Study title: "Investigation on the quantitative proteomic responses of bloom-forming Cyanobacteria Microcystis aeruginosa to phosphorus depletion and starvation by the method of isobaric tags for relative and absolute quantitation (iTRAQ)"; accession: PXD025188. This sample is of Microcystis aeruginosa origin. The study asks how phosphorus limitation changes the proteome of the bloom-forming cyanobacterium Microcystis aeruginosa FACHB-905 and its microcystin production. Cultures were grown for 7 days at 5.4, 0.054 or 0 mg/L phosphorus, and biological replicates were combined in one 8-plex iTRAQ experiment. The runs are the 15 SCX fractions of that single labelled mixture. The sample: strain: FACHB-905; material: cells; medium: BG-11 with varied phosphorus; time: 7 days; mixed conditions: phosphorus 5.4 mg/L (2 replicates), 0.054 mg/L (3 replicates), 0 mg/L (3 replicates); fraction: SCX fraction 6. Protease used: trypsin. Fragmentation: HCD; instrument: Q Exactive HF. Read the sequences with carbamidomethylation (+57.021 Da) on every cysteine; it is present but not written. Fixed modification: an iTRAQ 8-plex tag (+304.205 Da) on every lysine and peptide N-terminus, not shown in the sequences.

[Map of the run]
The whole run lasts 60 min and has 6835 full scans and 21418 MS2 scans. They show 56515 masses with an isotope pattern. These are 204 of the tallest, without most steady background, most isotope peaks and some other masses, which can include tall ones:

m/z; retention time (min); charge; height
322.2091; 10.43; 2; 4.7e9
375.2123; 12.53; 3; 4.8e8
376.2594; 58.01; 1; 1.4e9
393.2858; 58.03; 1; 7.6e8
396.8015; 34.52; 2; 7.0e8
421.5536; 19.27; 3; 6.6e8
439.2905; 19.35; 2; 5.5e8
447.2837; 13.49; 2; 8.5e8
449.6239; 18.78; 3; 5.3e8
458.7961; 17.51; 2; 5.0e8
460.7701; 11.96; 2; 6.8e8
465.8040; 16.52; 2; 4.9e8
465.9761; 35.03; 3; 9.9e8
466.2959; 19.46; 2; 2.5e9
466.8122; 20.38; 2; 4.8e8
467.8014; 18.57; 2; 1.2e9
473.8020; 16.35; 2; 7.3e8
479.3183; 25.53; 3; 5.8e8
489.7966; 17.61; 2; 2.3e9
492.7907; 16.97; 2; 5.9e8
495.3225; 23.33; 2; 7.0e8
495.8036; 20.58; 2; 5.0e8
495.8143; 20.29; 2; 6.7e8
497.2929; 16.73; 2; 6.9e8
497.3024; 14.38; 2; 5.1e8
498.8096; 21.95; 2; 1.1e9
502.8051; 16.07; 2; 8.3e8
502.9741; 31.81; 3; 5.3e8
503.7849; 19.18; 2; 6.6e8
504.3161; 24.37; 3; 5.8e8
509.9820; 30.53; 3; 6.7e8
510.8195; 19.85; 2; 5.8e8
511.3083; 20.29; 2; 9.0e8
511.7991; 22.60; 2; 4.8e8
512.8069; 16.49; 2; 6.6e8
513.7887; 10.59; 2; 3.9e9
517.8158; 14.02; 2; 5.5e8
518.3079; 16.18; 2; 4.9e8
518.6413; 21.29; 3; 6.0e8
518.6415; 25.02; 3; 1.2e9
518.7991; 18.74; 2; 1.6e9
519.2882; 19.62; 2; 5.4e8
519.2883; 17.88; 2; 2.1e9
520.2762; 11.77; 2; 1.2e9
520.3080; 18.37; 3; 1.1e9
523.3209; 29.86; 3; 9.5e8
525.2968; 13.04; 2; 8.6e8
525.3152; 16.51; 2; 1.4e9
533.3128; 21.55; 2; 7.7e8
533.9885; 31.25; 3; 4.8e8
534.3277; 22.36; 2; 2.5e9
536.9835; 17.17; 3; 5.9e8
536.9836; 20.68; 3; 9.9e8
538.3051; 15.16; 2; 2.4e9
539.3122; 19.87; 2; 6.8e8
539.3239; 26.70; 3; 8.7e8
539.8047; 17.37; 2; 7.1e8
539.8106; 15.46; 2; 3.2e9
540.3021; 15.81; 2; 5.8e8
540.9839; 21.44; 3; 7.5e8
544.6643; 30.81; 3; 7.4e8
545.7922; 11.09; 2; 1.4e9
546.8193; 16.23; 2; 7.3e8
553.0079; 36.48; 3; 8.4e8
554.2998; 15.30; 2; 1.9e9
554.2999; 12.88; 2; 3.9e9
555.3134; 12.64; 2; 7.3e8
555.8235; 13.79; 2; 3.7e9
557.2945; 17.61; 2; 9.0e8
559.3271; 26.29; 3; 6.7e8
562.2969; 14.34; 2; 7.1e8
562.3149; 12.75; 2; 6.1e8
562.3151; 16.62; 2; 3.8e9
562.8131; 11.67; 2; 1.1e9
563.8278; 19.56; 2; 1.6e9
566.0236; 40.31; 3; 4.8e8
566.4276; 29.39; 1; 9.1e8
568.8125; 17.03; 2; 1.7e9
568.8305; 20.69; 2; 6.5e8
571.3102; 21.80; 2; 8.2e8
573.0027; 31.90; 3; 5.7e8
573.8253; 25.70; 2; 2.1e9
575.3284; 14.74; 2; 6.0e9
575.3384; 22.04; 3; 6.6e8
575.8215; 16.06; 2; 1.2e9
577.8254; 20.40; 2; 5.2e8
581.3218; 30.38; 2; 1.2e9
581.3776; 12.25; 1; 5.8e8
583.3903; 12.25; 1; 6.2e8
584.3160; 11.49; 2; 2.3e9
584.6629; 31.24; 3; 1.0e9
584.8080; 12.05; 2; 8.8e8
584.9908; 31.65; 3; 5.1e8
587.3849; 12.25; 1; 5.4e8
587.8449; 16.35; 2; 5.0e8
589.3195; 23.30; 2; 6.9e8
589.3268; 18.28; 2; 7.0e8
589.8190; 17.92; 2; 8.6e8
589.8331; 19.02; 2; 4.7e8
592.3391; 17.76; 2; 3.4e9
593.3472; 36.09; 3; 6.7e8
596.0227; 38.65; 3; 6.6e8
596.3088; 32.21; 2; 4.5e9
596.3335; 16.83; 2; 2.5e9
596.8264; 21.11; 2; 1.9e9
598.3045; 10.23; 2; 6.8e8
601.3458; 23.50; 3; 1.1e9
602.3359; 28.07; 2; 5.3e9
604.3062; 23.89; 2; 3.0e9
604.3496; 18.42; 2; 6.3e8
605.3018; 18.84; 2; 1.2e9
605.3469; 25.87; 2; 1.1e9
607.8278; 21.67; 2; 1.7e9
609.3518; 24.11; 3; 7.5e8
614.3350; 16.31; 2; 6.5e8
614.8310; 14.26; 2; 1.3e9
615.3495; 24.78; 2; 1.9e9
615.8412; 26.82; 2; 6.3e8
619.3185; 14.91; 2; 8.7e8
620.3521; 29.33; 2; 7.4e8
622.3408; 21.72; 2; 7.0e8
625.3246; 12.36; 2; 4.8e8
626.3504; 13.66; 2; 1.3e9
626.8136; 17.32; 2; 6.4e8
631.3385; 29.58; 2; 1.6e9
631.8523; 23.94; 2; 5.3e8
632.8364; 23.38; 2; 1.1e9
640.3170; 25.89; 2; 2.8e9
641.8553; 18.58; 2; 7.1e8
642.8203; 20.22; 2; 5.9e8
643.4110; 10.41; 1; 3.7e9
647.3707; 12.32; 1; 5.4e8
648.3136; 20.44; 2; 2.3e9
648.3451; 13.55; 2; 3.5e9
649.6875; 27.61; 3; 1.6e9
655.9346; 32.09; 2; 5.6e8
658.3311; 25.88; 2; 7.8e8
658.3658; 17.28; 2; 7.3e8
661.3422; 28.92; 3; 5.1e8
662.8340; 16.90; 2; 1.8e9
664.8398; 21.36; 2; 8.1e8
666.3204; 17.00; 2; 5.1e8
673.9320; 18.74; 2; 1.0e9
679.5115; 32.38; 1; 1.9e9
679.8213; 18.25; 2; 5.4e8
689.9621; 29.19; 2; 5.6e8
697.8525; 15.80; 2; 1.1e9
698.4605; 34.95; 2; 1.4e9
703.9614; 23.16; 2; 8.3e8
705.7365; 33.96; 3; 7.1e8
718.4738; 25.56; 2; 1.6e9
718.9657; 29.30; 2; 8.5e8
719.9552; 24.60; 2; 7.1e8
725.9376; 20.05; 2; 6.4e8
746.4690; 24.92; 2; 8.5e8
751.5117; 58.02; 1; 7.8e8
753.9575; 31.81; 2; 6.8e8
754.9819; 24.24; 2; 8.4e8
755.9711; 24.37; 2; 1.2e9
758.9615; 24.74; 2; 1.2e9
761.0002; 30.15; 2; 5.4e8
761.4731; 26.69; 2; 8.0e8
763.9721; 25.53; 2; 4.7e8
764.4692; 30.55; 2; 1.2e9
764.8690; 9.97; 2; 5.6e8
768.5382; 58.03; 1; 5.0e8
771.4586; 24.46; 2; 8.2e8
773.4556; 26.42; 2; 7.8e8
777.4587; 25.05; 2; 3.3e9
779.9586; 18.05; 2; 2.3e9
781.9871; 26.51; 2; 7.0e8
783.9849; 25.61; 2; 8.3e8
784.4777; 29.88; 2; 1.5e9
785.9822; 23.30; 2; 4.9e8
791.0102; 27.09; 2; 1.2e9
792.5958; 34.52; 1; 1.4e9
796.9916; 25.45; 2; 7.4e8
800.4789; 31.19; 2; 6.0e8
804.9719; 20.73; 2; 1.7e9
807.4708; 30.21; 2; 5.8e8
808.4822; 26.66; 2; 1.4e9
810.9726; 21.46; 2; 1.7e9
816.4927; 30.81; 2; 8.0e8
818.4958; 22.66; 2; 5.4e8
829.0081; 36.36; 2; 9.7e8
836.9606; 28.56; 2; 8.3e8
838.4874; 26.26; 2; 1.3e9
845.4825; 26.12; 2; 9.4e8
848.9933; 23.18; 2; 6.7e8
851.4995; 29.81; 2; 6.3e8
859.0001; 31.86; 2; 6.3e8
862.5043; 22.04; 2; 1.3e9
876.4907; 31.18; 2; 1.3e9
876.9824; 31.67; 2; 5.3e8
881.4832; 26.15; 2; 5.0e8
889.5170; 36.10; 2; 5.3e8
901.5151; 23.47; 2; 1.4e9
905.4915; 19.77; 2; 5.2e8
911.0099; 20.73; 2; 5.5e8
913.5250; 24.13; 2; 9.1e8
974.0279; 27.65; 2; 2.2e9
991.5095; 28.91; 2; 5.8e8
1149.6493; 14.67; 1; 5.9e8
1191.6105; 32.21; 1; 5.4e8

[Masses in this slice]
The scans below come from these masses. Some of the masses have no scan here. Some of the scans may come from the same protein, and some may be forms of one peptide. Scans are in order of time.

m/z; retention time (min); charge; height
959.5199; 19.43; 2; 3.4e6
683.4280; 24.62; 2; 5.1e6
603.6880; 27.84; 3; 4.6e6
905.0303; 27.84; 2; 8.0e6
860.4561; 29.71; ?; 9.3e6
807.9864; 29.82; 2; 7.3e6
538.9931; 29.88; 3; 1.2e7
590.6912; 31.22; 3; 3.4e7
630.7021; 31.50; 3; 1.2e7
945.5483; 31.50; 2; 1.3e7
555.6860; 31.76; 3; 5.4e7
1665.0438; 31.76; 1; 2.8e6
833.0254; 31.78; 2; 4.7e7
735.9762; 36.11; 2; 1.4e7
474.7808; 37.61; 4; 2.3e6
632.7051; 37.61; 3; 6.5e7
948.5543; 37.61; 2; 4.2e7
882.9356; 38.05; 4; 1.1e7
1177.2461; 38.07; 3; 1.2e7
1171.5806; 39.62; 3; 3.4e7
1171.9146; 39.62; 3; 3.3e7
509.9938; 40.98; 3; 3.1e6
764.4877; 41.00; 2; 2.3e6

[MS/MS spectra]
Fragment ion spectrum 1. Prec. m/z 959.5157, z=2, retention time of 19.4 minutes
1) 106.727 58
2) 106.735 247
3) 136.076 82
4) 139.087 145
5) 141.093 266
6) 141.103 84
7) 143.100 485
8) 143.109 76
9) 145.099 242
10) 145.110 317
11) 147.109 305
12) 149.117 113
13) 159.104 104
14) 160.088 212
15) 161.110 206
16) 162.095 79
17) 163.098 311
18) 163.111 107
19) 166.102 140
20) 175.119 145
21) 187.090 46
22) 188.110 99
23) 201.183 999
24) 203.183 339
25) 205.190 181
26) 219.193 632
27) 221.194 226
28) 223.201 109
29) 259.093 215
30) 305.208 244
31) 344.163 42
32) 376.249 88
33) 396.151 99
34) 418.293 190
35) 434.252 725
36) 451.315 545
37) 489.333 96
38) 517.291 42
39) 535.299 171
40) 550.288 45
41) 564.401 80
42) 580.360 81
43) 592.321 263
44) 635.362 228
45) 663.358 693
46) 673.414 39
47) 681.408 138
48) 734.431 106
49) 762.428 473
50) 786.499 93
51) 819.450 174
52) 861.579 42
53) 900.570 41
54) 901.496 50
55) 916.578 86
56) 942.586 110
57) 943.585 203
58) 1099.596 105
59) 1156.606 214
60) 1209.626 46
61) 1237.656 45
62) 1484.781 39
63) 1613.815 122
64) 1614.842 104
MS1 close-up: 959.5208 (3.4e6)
Candidates, best first: {"ETGAVGPTGYTEK": "almost certain, 99%"}
What each peak is:
m/z 451.315: y1
m/z 580.360: y2
m/z 681.408: y3
m/z 901.496: y5
m/z 1099.596: y7
m/z 1156.606: y8
m/z 1484.781: y12
m/z 434.252: b1
m/z 535.299: b2
m/z 592.321: b3
m/z 663.358: b4
m/z 762.428: b5
m/z 819.450: b6
m/z 517.291: b2-H2O
m/z 635.362: a4
m/z 734.431: a5
m/z 136.076: imm(Y)

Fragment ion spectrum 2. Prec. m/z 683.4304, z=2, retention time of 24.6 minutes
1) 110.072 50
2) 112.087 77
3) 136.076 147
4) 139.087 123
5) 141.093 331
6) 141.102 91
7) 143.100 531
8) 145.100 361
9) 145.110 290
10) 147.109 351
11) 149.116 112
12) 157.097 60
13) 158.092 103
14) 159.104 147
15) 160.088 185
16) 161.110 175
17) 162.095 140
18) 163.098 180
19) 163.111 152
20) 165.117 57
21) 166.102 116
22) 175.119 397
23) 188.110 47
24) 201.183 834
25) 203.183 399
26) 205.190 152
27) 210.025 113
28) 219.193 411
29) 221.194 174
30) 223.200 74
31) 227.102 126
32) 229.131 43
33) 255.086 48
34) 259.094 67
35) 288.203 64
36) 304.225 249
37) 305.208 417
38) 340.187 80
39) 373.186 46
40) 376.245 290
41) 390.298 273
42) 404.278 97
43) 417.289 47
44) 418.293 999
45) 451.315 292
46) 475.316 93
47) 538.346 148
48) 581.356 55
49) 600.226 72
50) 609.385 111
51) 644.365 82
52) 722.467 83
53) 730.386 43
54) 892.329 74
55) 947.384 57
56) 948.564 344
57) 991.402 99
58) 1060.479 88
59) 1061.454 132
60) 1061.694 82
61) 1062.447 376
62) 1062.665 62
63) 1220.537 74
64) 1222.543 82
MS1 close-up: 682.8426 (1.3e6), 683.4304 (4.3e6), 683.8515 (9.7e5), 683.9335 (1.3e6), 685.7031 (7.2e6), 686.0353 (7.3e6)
Candidates, best first: {"LPELASK": "more likely than not, 70%"}
What each peak is:
m/z 451.315: y1
m/z 538.346: y2
m/z 609.385: y3
m/z 722.467: y4
m/z 948.564: y6
m/z 418.293: b1
m/z 390.298: a1
m/z 305.208: cleaved tag

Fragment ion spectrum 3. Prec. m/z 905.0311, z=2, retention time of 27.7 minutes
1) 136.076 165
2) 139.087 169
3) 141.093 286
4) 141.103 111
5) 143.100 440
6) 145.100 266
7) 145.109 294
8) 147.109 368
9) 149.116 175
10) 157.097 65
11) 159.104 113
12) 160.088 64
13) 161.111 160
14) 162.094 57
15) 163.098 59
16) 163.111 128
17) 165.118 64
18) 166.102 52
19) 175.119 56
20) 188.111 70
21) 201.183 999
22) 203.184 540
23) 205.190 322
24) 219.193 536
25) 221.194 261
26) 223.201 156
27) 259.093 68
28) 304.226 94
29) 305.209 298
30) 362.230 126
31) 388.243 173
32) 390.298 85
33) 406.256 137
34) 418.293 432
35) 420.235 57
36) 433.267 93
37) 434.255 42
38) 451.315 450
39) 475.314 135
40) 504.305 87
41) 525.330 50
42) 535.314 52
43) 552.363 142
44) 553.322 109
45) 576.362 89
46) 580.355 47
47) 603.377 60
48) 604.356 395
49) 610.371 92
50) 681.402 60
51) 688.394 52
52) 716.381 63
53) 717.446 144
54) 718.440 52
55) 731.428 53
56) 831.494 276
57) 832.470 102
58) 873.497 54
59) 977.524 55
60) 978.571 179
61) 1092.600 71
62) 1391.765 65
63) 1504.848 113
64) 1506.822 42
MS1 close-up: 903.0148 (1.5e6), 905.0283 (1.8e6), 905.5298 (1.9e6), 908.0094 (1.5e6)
Candidates, best first: {"LGEINPSLETK": "almost certain, 99%"}
What each peak is:
m/z 451.315: y1
m/z 552.363: y2
m/z 681.402: y3
m/z 978.571: y6
m/z 1092.600: y7
m/z 1391.765: y10
m/z 418.293: b1
m/z 475.314: b2
m/z 604.356: b3
m/z 717.446: b4
m/z 831.494: b5
m/z 390.298: a1
m/z 576.362: a3
m/z 305.209: cleaved tag

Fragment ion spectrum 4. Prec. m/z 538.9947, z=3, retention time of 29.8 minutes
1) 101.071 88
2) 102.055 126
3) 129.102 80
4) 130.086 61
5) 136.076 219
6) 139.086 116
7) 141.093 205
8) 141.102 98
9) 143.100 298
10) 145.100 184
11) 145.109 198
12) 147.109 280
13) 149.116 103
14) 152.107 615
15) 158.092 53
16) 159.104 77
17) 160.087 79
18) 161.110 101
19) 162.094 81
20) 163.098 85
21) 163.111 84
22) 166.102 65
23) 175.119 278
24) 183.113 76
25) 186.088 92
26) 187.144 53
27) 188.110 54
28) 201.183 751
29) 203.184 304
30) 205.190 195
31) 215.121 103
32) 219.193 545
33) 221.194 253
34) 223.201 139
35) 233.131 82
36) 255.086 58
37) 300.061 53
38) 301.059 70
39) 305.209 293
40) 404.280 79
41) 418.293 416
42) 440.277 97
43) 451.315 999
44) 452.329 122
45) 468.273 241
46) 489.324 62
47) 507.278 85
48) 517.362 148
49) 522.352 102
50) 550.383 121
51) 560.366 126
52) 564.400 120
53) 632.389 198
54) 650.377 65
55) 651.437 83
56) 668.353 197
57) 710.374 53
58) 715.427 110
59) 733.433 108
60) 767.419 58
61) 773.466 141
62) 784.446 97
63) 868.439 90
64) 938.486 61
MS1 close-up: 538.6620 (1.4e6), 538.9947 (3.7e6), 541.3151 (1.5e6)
Candidates, best first: {"LVDTFGQVK": "almost certain, 99%"}
What each peak is:
m/z 451.315: y1
m/z 550.383: y2
m/z 418.293: b1
m/z 517.362: b2
m/z 632.389: b3
m/z 733.433: b4
m/z 715.427: b4-H2O
m/z 101.071: imm(Q)
m/z 305.209: cleaved tag

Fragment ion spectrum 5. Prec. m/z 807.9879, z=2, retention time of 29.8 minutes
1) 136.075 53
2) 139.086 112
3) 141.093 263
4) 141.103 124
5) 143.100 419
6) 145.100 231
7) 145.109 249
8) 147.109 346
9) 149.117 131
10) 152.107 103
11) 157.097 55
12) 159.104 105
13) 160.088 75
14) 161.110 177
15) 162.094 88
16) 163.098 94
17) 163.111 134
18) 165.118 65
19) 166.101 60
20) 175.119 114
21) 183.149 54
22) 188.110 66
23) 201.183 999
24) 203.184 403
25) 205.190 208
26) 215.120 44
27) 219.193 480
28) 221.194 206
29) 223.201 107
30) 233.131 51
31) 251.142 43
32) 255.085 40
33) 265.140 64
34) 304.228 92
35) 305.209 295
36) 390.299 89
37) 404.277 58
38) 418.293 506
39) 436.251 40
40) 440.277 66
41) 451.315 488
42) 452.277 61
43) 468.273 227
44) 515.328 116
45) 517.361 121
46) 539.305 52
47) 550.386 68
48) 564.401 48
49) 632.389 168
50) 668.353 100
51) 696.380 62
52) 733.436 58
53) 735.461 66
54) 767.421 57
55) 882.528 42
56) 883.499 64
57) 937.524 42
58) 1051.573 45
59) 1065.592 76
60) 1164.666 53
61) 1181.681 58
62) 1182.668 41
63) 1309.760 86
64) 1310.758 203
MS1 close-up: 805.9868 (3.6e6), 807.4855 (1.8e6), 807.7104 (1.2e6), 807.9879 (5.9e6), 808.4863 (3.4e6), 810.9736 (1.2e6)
The same neutral mass as scan 4, in a different charge state and at about the same time. Recurring here: scan 4's b1, b2, b3, b4, y1 and y2.
Candidates, best first: {"LVDTFGQVK": "almost certain, 99%"}
What each peak is:
m/z 451.315: y1
m/z 550.386: y2
m/z 735.461: y4
m/z 882.528: y5
m/z 418.293: b1
m/z 517.361: b2
m/z 632.389: b3
m/z 733.436: b4
m/z 937.524: b6
m/z 1065.592: b7
m/z 390.299: a1
m/z 305.209: cleaved tag

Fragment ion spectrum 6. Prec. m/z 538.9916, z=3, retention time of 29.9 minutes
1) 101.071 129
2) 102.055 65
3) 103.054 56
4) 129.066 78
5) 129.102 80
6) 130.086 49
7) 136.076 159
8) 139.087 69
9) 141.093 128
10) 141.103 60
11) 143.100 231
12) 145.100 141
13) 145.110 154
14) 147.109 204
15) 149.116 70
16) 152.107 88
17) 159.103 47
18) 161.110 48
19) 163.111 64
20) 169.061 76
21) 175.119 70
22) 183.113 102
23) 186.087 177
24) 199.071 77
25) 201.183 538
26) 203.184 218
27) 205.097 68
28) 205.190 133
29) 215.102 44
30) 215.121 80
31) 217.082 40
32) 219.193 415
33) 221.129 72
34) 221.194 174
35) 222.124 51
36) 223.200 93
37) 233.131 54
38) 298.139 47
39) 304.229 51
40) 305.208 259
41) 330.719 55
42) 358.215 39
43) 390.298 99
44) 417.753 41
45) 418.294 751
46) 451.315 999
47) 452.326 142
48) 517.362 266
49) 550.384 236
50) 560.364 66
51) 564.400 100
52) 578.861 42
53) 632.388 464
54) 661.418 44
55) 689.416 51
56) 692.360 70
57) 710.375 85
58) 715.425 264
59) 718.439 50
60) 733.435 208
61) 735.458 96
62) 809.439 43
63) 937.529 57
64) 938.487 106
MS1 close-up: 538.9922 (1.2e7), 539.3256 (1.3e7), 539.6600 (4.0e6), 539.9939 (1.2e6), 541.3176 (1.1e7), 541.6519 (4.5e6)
The same neutral mass as scan 5, in a different charge state and at about the same time. The peaks in common include scan 5's b1, b2, b3, b4, b6, y1, y2 and y4.
Candidates, best first: {"LVDTFGQVK": "almost certain, 99%"}
What each peak is:
m/z 451.315: y1
m/z 550.384: y2
m/z 735.458: y4
m/z 418.294: b1
m/z 517.362: b2
m/z 632.388: b3
m/z 733.435: b4
m/z 937.529: b6
m/z 661.418: y3-NH3
m/z 718.439: y4-NH3
m/z 715.425: b4-H2O
m/z 390.298: a1
m/z 101.071: imm(Q)
m/z 305.208: cleaved tag

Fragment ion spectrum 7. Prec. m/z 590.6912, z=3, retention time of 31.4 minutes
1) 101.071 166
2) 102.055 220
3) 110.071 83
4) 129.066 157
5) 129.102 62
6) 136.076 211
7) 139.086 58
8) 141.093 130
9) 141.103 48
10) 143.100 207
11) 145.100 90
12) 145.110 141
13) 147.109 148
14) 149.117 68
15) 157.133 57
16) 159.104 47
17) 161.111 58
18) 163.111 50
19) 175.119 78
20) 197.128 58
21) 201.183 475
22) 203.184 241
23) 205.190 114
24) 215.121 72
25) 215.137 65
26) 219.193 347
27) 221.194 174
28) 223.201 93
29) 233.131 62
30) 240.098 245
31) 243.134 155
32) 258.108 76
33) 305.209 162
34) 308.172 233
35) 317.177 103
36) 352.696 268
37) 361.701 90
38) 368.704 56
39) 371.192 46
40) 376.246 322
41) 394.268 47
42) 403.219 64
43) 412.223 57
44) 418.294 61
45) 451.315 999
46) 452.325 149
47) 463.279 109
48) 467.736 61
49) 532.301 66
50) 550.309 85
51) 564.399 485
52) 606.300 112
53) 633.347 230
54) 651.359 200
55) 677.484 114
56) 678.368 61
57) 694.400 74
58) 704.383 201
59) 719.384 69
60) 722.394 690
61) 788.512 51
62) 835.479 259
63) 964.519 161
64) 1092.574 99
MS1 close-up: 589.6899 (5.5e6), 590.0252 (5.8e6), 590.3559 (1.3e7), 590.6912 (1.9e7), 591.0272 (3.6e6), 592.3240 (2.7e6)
Candidates, best first: {"SQLTTQELIK with an M+1 precursor": "more likely than not, 65%"}
What each peak is:
m/z 451.315: y1
m/z 564.399: y2
m/z 677.484: y3
m/z 835.479: b5
m/z 1092.574: b7
m/z 788.512: y4-H2O
m/z 371.192: int(QEL)
m/z 101.071: imm(Q)
m/z 102.055: imm(E)
m/z 305.209: cleaved tag

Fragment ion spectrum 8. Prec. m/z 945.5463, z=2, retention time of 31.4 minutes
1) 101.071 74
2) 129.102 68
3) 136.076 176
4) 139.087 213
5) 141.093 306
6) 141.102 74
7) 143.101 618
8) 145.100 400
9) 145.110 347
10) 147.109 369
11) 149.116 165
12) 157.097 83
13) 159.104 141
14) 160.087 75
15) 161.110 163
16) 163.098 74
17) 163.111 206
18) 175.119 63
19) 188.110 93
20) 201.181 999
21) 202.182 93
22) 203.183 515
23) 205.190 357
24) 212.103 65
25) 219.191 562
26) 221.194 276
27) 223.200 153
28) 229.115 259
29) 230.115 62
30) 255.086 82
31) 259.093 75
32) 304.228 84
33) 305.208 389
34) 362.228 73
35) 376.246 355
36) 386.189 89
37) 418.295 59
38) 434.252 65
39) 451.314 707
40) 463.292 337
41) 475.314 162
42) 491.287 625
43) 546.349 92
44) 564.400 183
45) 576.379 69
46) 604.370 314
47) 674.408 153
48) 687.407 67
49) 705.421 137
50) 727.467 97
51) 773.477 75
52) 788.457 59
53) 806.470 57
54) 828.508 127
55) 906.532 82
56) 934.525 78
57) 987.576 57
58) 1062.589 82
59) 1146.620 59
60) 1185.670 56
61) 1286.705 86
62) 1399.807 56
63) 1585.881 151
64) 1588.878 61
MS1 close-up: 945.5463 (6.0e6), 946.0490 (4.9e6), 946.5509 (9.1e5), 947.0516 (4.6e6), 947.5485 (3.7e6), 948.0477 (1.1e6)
Candidates, best first: {"WLTTQQTYLK": "almost certain, 99%"}
What each peak is:
m/z 451.314: y1
m/z 564.400: y2
m/z 727.467: y3
m/z 828.508: y4
m/z 1185.670: y7
m/z 1286.705: y8
m/z 1399.807: y9
m/z 491.287: b1
m/z 604.370: b2
m/z 705.421: b3
m/z 806.470: b4
m/z 934.525: b5
m/z 1062.589: b6
m/z 687.407: b3-H2O
m/z 788.457: b4-H2O
m/z 1146.620: b7-NH3
m/z 463.292: a1
m/z 576.379: a2
m/z 906.532: a5
m/z 101.071: imm(Q)
m/z 136.076: imm(Y)

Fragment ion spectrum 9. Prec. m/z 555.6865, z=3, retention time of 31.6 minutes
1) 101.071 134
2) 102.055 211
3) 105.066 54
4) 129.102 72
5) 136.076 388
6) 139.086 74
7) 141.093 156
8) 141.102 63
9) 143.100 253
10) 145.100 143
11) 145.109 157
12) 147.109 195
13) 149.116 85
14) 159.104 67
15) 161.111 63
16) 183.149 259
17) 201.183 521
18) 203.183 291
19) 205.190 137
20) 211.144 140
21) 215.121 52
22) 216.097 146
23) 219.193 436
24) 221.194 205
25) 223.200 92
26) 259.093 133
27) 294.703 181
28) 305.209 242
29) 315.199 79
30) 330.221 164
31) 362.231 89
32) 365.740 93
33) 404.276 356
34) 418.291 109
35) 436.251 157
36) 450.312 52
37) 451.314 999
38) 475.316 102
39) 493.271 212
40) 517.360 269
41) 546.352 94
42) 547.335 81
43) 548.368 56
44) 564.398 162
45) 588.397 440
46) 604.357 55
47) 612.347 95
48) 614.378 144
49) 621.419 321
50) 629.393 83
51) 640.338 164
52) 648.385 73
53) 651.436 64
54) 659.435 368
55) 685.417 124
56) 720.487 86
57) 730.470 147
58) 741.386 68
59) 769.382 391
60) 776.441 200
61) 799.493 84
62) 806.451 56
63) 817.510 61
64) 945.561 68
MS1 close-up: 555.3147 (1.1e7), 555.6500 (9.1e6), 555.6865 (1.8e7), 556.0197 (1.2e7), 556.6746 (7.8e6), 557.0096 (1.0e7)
Candidates, best first: {"VLAAASQVGIK": "almost certain, 99%"}
What each peak is:
m/z 451.314: y1
m/z 564.398: y2
m/z 621.419: y3
m/z 720.487: y4
m/z 404.276: b1
m/z 517.360: b2
m/z 588.397: b3
m/z 659.435: b4
m/z 730.470: b5
m/z 945.561: b7
m/z 799.493: b6-H2O
m/z 101.071: imm(Q)
m/z 305.209: cleaved tag

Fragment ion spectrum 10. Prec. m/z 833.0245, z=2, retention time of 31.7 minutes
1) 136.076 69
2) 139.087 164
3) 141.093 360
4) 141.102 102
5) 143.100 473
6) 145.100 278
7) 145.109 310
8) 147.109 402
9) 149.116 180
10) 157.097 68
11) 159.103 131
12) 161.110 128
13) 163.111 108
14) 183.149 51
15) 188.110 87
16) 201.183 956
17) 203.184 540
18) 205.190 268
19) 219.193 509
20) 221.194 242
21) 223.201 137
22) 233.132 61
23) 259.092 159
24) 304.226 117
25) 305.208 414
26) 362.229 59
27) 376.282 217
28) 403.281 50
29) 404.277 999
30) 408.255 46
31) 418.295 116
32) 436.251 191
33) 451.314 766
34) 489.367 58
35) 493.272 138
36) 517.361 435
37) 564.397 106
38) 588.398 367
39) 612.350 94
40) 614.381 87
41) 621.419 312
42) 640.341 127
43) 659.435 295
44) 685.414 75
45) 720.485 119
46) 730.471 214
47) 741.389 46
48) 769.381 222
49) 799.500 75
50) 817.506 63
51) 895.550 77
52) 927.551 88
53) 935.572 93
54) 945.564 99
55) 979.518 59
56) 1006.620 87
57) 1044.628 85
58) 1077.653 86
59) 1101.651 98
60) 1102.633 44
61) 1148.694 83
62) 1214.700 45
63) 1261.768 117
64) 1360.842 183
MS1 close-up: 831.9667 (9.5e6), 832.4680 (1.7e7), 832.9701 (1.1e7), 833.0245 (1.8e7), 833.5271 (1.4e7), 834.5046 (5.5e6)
Same neutral mass as scan 9, in a different charge state and at about the same time. Recurring here: that scan's b3, b4, b5, b7, y1, y2, y3 and y4.
Candidates, best first: {"VLAAASQVGIK": "almost certain, 99%"}
What each peak is:
m/z 451.314: y1
m/z 564.397: y2
m/z 621.419: y3
m/z 720.485: y4
m/z 935.572: y6
m/z 1006.620: y7
m/z 1077.653: y8
m/z 1148.694: y9
m/z 1261.768: y10
m/z 404.277: b1
m/z 517.361: b2
m/z 588.398: b3
m/z 659.435: b4
m/z 730.471: b5
m/z 817.506: b6
m/z 945.564: b7
m/z 1044.628: b8
m/z 1101.651: b9
m/z 799.500: b6-H2O
m/z 927.551: b7-H2O
m/z 376.282: a1
m/z 489.367: a2
m/z 305.208: cleaved tag

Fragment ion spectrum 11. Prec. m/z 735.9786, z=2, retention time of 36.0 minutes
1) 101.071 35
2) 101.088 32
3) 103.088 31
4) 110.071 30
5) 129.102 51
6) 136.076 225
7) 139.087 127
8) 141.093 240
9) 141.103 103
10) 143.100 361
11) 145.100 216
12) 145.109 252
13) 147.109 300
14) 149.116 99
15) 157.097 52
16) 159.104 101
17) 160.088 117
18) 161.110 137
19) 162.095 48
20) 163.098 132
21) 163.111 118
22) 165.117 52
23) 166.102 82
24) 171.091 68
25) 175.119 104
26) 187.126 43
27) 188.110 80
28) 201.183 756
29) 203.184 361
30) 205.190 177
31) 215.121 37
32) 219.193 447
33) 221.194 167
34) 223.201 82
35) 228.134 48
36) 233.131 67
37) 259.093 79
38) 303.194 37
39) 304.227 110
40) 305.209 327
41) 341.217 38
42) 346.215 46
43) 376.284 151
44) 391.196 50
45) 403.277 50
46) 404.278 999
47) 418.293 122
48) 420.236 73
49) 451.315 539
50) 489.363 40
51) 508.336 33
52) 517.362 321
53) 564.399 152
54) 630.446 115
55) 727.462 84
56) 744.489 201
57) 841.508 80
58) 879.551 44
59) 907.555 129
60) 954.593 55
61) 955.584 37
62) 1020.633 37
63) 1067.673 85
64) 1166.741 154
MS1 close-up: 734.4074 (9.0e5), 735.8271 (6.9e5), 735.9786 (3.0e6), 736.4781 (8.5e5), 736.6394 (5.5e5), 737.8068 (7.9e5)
Candidates, best first: {"VINIYIK": "less likely, 15%", "VINYIIK": "less likely, 15%"}
Two adjacent residues could be the other way round.
What each peak is, assuming the first:
m/z 451.315: y1
m/z 564.399: y2
m/z 727.462: y3
m/z 954.593: y5
m/z 1067.673: y6
m/z 404.278: b1
m/z 517.362: b2
m/z 744.489: b4
m/z 907.555: b5
m/z 1020.633: b6
m/z 376.284: a1
m/z 489.363: a2
m/z 879.551: a5
m/z 341.217: int(INI)
m/z 391.196: int(NIY)
m/z 136.076: imm(Y)
m/z 305.209: cleaved tag

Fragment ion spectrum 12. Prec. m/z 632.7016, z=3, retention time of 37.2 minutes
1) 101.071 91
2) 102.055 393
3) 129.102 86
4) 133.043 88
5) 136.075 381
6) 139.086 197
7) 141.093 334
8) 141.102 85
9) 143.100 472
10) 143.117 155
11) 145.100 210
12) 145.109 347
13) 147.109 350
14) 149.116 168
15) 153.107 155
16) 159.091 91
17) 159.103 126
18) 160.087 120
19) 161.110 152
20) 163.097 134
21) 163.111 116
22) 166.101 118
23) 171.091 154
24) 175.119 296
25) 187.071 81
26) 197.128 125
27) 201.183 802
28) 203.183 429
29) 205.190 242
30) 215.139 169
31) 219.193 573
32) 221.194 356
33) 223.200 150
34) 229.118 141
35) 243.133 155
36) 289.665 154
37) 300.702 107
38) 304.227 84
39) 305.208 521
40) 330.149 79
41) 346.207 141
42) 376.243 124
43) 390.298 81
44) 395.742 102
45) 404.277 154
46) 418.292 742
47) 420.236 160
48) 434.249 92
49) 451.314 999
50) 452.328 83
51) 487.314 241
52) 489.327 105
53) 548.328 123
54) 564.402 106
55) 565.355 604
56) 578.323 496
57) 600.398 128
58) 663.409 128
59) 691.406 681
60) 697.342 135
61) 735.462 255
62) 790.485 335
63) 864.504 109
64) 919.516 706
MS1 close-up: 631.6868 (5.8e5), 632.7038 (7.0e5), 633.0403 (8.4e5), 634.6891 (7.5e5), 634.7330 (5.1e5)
Candidates, best first: {"LCLVEIEGINK": "highly likely, 90%"}
What each peak is:
m/z 451.314: y1
m/z 565.355: y2
m/z 735.462: y4
m/z 864.504: y5
m/z 418.292: b1
m/z 578.323: b2
m/z 691.406: b3
m/z 919.516: b5
m/z 548.328: y2-NH3
m/z 390.298: a1
m/z 663.409: a3
m/z 102.055: imm(E)
m/z 133.043: imm(C(cam))
m/z 305.208: cleaved tag

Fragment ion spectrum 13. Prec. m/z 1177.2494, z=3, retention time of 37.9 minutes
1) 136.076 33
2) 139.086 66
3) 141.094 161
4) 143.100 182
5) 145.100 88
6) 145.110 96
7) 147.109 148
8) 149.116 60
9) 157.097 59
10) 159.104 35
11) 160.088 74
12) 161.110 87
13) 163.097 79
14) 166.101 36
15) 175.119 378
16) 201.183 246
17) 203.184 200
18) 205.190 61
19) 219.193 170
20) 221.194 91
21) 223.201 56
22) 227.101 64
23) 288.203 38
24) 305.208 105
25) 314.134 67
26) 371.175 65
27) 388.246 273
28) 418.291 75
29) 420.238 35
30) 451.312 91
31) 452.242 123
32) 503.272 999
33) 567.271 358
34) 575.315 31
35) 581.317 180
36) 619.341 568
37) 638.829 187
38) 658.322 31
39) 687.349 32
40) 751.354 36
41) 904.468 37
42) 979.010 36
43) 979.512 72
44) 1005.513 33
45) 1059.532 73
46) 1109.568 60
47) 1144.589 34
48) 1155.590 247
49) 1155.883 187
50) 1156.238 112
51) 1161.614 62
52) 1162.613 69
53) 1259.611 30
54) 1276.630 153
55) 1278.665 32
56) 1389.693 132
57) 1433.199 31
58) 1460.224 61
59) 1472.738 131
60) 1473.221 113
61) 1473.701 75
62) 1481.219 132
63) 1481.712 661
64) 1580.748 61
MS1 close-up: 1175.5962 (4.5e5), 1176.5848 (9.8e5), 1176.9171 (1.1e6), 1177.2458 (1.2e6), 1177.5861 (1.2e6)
Candidates, best first: {"M(ox)N(deam)PSPESTFVCPIIIEDDRTGLDTETIR with an M+2 precursor": "highly likely, 90%"}
What each peak is:
m/z 175.119: y1
m/z 288.203: y2
m/z 619.341: y5
m/z 904.468: y8
m/z 1005.513: y9
m/z 503.272: y9++
m/z 1161.614: y10
m/z 581.317: y10++
m/z 1276.630: y11
m/z 638.829: y11++
m/z 979.010: y17++
m/z 1481.219: y26++
m/z 452.242: b1
m/z 567.271: b2
m/z 751.354: b4
m/z 1144.589: y10-NH3
m/z 1259.611: y11-NH3
m/z 687.349: y12-H2O++
m/z 1472.738: y26-NH3++
m/z 227.101: int(PE)
m/z 314.134: int(SPE)
m/z 371.175: int(CPI)
m/z 979.512: y17++ 13C
m/z 1162.613: y10 13C
m/z 1481.712: y26++ 13C

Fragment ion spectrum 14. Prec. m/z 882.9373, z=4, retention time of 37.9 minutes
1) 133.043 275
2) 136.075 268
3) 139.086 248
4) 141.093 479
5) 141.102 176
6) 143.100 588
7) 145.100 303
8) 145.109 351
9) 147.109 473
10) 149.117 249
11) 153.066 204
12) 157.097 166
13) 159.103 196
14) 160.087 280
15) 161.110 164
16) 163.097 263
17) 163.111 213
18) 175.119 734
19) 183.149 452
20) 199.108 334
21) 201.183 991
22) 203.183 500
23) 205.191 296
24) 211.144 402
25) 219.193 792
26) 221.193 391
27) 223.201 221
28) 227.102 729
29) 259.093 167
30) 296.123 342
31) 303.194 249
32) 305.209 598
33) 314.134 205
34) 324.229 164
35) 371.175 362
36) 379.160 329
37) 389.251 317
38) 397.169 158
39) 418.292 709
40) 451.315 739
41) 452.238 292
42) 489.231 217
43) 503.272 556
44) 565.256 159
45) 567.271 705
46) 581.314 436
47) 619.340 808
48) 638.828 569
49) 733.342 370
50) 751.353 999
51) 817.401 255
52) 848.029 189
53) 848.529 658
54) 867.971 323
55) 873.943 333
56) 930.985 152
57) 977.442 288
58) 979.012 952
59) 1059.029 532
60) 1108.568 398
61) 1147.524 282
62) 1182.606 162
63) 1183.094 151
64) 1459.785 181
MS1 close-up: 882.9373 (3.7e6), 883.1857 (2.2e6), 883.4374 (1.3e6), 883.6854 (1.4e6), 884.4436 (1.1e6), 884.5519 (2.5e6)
Candidates, best first: {"M(ox)N(deam)PSPESTFVCPIIIEDDRTGLDTETIR with an M+1 precursor": "highly likely, 90%"}
What each peak is:
m/z 175.119: y1
m/z 389.251: y3
m/z 619.340: y5
m/z 581.314: y10++
m/z 638.828: y11++
m/z 817.401: y14++
m/z 873.943: y15++
m/z 979.012: y17++
m/z 1059.029: y18++
m/z 1108.568: y19++
m/z 567.271: b2
m/z 751.353: b4
m/z 977.442: b6
m/z 503.272: b2-CH4SO
m/z 733.342: b4-H2O
m/z 1147.524: b8-H2O
m/z 296.123: int(SPE-H2O)
m/z 314.134: int(SPE)
m/z 324.229: int(PII)
m/z 371.175: int(CPI)
m/z 397.169: int(N(deam)PSP)
m/z 133.043: imm(C(cam))

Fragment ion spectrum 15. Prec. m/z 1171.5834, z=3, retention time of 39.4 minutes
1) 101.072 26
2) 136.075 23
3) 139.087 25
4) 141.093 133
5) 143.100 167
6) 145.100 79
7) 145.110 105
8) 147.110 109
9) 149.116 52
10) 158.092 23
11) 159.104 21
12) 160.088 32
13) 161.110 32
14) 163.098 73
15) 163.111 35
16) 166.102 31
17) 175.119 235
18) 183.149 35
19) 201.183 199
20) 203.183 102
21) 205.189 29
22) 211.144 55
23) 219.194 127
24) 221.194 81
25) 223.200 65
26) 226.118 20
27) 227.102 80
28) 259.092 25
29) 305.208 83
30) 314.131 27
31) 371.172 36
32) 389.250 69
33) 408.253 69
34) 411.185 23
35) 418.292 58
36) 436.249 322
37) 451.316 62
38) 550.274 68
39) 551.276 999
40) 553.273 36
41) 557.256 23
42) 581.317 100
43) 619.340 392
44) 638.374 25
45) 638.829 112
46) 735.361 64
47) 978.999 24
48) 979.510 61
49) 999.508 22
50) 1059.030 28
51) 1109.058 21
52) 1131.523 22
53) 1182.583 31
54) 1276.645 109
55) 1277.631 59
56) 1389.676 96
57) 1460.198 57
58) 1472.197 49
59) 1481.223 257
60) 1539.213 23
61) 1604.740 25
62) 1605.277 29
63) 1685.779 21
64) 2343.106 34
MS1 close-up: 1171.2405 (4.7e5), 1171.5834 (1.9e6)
Candidates, best first: {"MN(deam)PSPESTFVCPIIIEDDRTGLDTETIR with an M+1 precursor": "highly likely, 90%"}
What each peak is:
m/z 175.119: y1
m/z 389.250: y3
m/z 619.340: y5
m/z 581.317: y10++
m/z 1276.645: y11
m/z 638.829: y11++
m/z 978.999: y17++
m/z 1059.030: y18++
m/z 1481.223: y26++
m/z 436.249: b1
m/z 551.276: b2
m/z 735.361: b4
m/z 1389.676: b22++
m/z 158.092: y1-NH3
m/z 1472.197: y26-H2O++
m/z 1131.523: b8-H2O
m/z 408.253: a1
m/z 183.149: int(PI-CO)
m/z 211.144: int(PI)
m/z 227.102: int(PE)
m/z 314.131: int(SPE)
m/z 371.172: int(CPI)
m/z 411.185: int(PSPE)

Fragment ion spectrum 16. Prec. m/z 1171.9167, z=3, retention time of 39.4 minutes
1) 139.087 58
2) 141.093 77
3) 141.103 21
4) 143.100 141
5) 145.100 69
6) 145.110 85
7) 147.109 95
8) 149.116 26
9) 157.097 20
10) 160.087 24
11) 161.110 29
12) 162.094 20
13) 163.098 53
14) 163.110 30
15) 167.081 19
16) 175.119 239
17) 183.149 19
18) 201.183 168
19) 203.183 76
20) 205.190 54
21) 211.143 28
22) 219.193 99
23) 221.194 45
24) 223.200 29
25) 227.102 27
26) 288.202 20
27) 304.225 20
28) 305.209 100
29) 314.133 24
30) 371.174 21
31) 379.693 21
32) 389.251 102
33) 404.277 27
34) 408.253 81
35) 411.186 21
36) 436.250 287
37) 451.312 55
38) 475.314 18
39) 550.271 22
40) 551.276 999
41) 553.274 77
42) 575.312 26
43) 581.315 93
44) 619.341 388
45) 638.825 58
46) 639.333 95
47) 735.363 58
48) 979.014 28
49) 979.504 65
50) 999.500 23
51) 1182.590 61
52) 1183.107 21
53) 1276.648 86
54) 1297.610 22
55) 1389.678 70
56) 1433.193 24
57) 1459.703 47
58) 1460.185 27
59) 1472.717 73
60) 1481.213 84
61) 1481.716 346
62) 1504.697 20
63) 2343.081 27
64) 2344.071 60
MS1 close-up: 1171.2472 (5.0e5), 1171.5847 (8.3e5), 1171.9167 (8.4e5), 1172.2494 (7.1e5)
Candidates, best first: {"MN(deam)PSPESTFVCPIIIEDDRTGLDTETIR with an M+2 precursor": "highly likely, 90%"}
What each peak is:
m/z 175.119: y1
m/z 288.202: y2
m/z 389.251: y3
m/z 619.341: y5
m/z 581.315: y10++
m/z 1276.648: y11
m/z 638.825: y11++
m/z 979.014: y17++
m/z 1481.213: y26++
m/z 436.250: b1
m/z 551.276: b2
m/z 735.363: b4
m/z 1389.678: b22++
m/z 1472.717: y26-NH3++
m/z 408.253: a1
m/z 183.149: int(PI-CO)
m/z 211.143: int(PI)
m/z 227.102: int(PE)
m/z 314.133: int(SPE)
m/z 371.174: int(CPI)
m/z 411.186: int(PSPE)
m/z 1481.716: y26++ 13C

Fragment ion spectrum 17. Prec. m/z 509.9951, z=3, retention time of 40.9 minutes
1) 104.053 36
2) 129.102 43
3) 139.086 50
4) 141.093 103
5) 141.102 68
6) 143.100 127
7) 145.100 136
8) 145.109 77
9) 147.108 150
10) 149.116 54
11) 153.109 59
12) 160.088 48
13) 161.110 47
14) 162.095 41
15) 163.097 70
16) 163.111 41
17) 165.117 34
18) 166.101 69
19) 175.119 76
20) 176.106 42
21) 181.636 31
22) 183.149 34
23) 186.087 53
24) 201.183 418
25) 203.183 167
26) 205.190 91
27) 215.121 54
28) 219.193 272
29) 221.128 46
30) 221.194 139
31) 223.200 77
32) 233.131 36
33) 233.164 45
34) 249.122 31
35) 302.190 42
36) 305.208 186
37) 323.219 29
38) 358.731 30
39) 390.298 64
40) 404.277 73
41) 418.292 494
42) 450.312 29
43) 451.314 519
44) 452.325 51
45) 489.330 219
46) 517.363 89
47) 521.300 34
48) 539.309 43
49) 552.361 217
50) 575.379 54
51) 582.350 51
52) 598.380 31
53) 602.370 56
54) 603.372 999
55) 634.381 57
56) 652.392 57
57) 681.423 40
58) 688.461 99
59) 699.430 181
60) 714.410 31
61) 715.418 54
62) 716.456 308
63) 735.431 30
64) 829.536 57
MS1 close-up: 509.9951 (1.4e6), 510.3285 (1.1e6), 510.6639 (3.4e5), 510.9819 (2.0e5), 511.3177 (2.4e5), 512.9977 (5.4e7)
Candidates, best first: {"ALNLIFTK": "highly likely, 95%"}
What each peak is:
m/z 451.314: y1
m/z 552.361: y2
m/z 699.430: y3
m/z 489.330: b2
m/z 603.372: b3
m/z 716.456: b4
m/z 829.536: b5
m/z 681.423: y3-H2O
m/z 575.379: a3
m/z 688.461: a4
m/z 305.208: cleaved tag

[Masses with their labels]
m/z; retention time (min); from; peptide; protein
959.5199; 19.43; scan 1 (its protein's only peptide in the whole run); ETGAVGPTGYTEK; N-acetylmuramoyl-L-alanine amidase (B0JK62) (rests on one peptide)
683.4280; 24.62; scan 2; LPELASK (uncertain); Glycogen phosphorylase (B0JNB5), if the peptide is right
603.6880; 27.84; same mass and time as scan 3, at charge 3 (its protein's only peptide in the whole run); LGEINPSLETK; DUF4351 domain-containing protein (B0JIX2) (rests on one peptide)
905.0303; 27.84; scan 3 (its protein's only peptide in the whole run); LGEINPSLETK; DUF4351 domain-containing protein (B0JIX2) (rests on one peptide)
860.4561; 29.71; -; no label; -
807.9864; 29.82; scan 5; LVDTFGQVK; Uncharacterized protein (B0JST2)
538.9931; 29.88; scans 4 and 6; LVDTFGQVK; Uncharacterized protein (B0JST2)
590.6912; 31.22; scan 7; SQLTTQELIK with an M+1 precursor (uncertain); Uncharacterized protein (B0JST2), if the peptide is right
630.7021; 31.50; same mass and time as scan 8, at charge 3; WLTTQQTYLK; Glycogen phosphorylase (B0JNB5)
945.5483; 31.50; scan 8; WLTTQQTYLK; Glycogen phosphorylase (B0JNB5)
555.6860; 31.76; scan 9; VLAAASQVGIK; hoxU
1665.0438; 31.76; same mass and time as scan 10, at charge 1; VLAAASQVGIK; hoxU
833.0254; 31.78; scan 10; VLAAASQVGIK; hoxU
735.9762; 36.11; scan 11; VINIYIK (only a guess); -
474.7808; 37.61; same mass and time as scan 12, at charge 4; LCLVEIEGINK; hoxU
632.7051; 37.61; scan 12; LCLVEIEGINK; hoxU
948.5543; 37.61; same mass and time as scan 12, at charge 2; LCLVEIEGINK; hoxU
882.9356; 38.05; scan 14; M(ox)N(deam)PSPESTFVCPIIIEDDRTGLDTETIR with an M+1 precursor; Glycogen phosphorylase (B0JNB5)
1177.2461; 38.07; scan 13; M(ox)N(deam)PSPESTFVCPIIIEDDRTGLDTETIR with an M+2 precursor; Glycogen phosphorylase (B0JNB5)
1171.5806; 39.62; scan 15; MN(deam)PSPESTFVCPIIIEDDRTGLDTETIR with an M+1 precursor; Glycogen phosphorylase (B0JNB5)
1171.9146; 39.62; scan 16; MN(deam)PSPESTFVCPIIIEDDRTGLDTETIR with an M+2 precursor; Glycogen phosphorylase (B0JNB5)
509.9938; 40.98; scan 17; ALNLIFTK; Uncharacterized protein (B0JST2)
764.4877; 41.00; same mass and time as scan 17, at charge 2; ALNLIFTK; Uncharacterized protein (B0JST2)

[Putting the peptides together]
- Scans 4, 5, 6 and 17: 2 peptides of Uncharacterized protein (MAE_11540, B0JST2). These scans cover residues 523-530 and 936-944 of its 1326 residues. Scan 7 may belong here too.
- Scans 8, 13, 14, 15 and 16: 2 peptides of Glycogen phosphorylase (MAE_04570, B0JNB5). These scans cover residues 1-28 and 67-76 of its 118 residues. Scan 2 may belong here too.
- Scans 9, 10 and 12: 2 peptides of Diaphorase subunit of the bidirectional hydrogenase (hoxU, B0JIR1). These scans cover residues 21-31 and 49-59 of its 238 residues.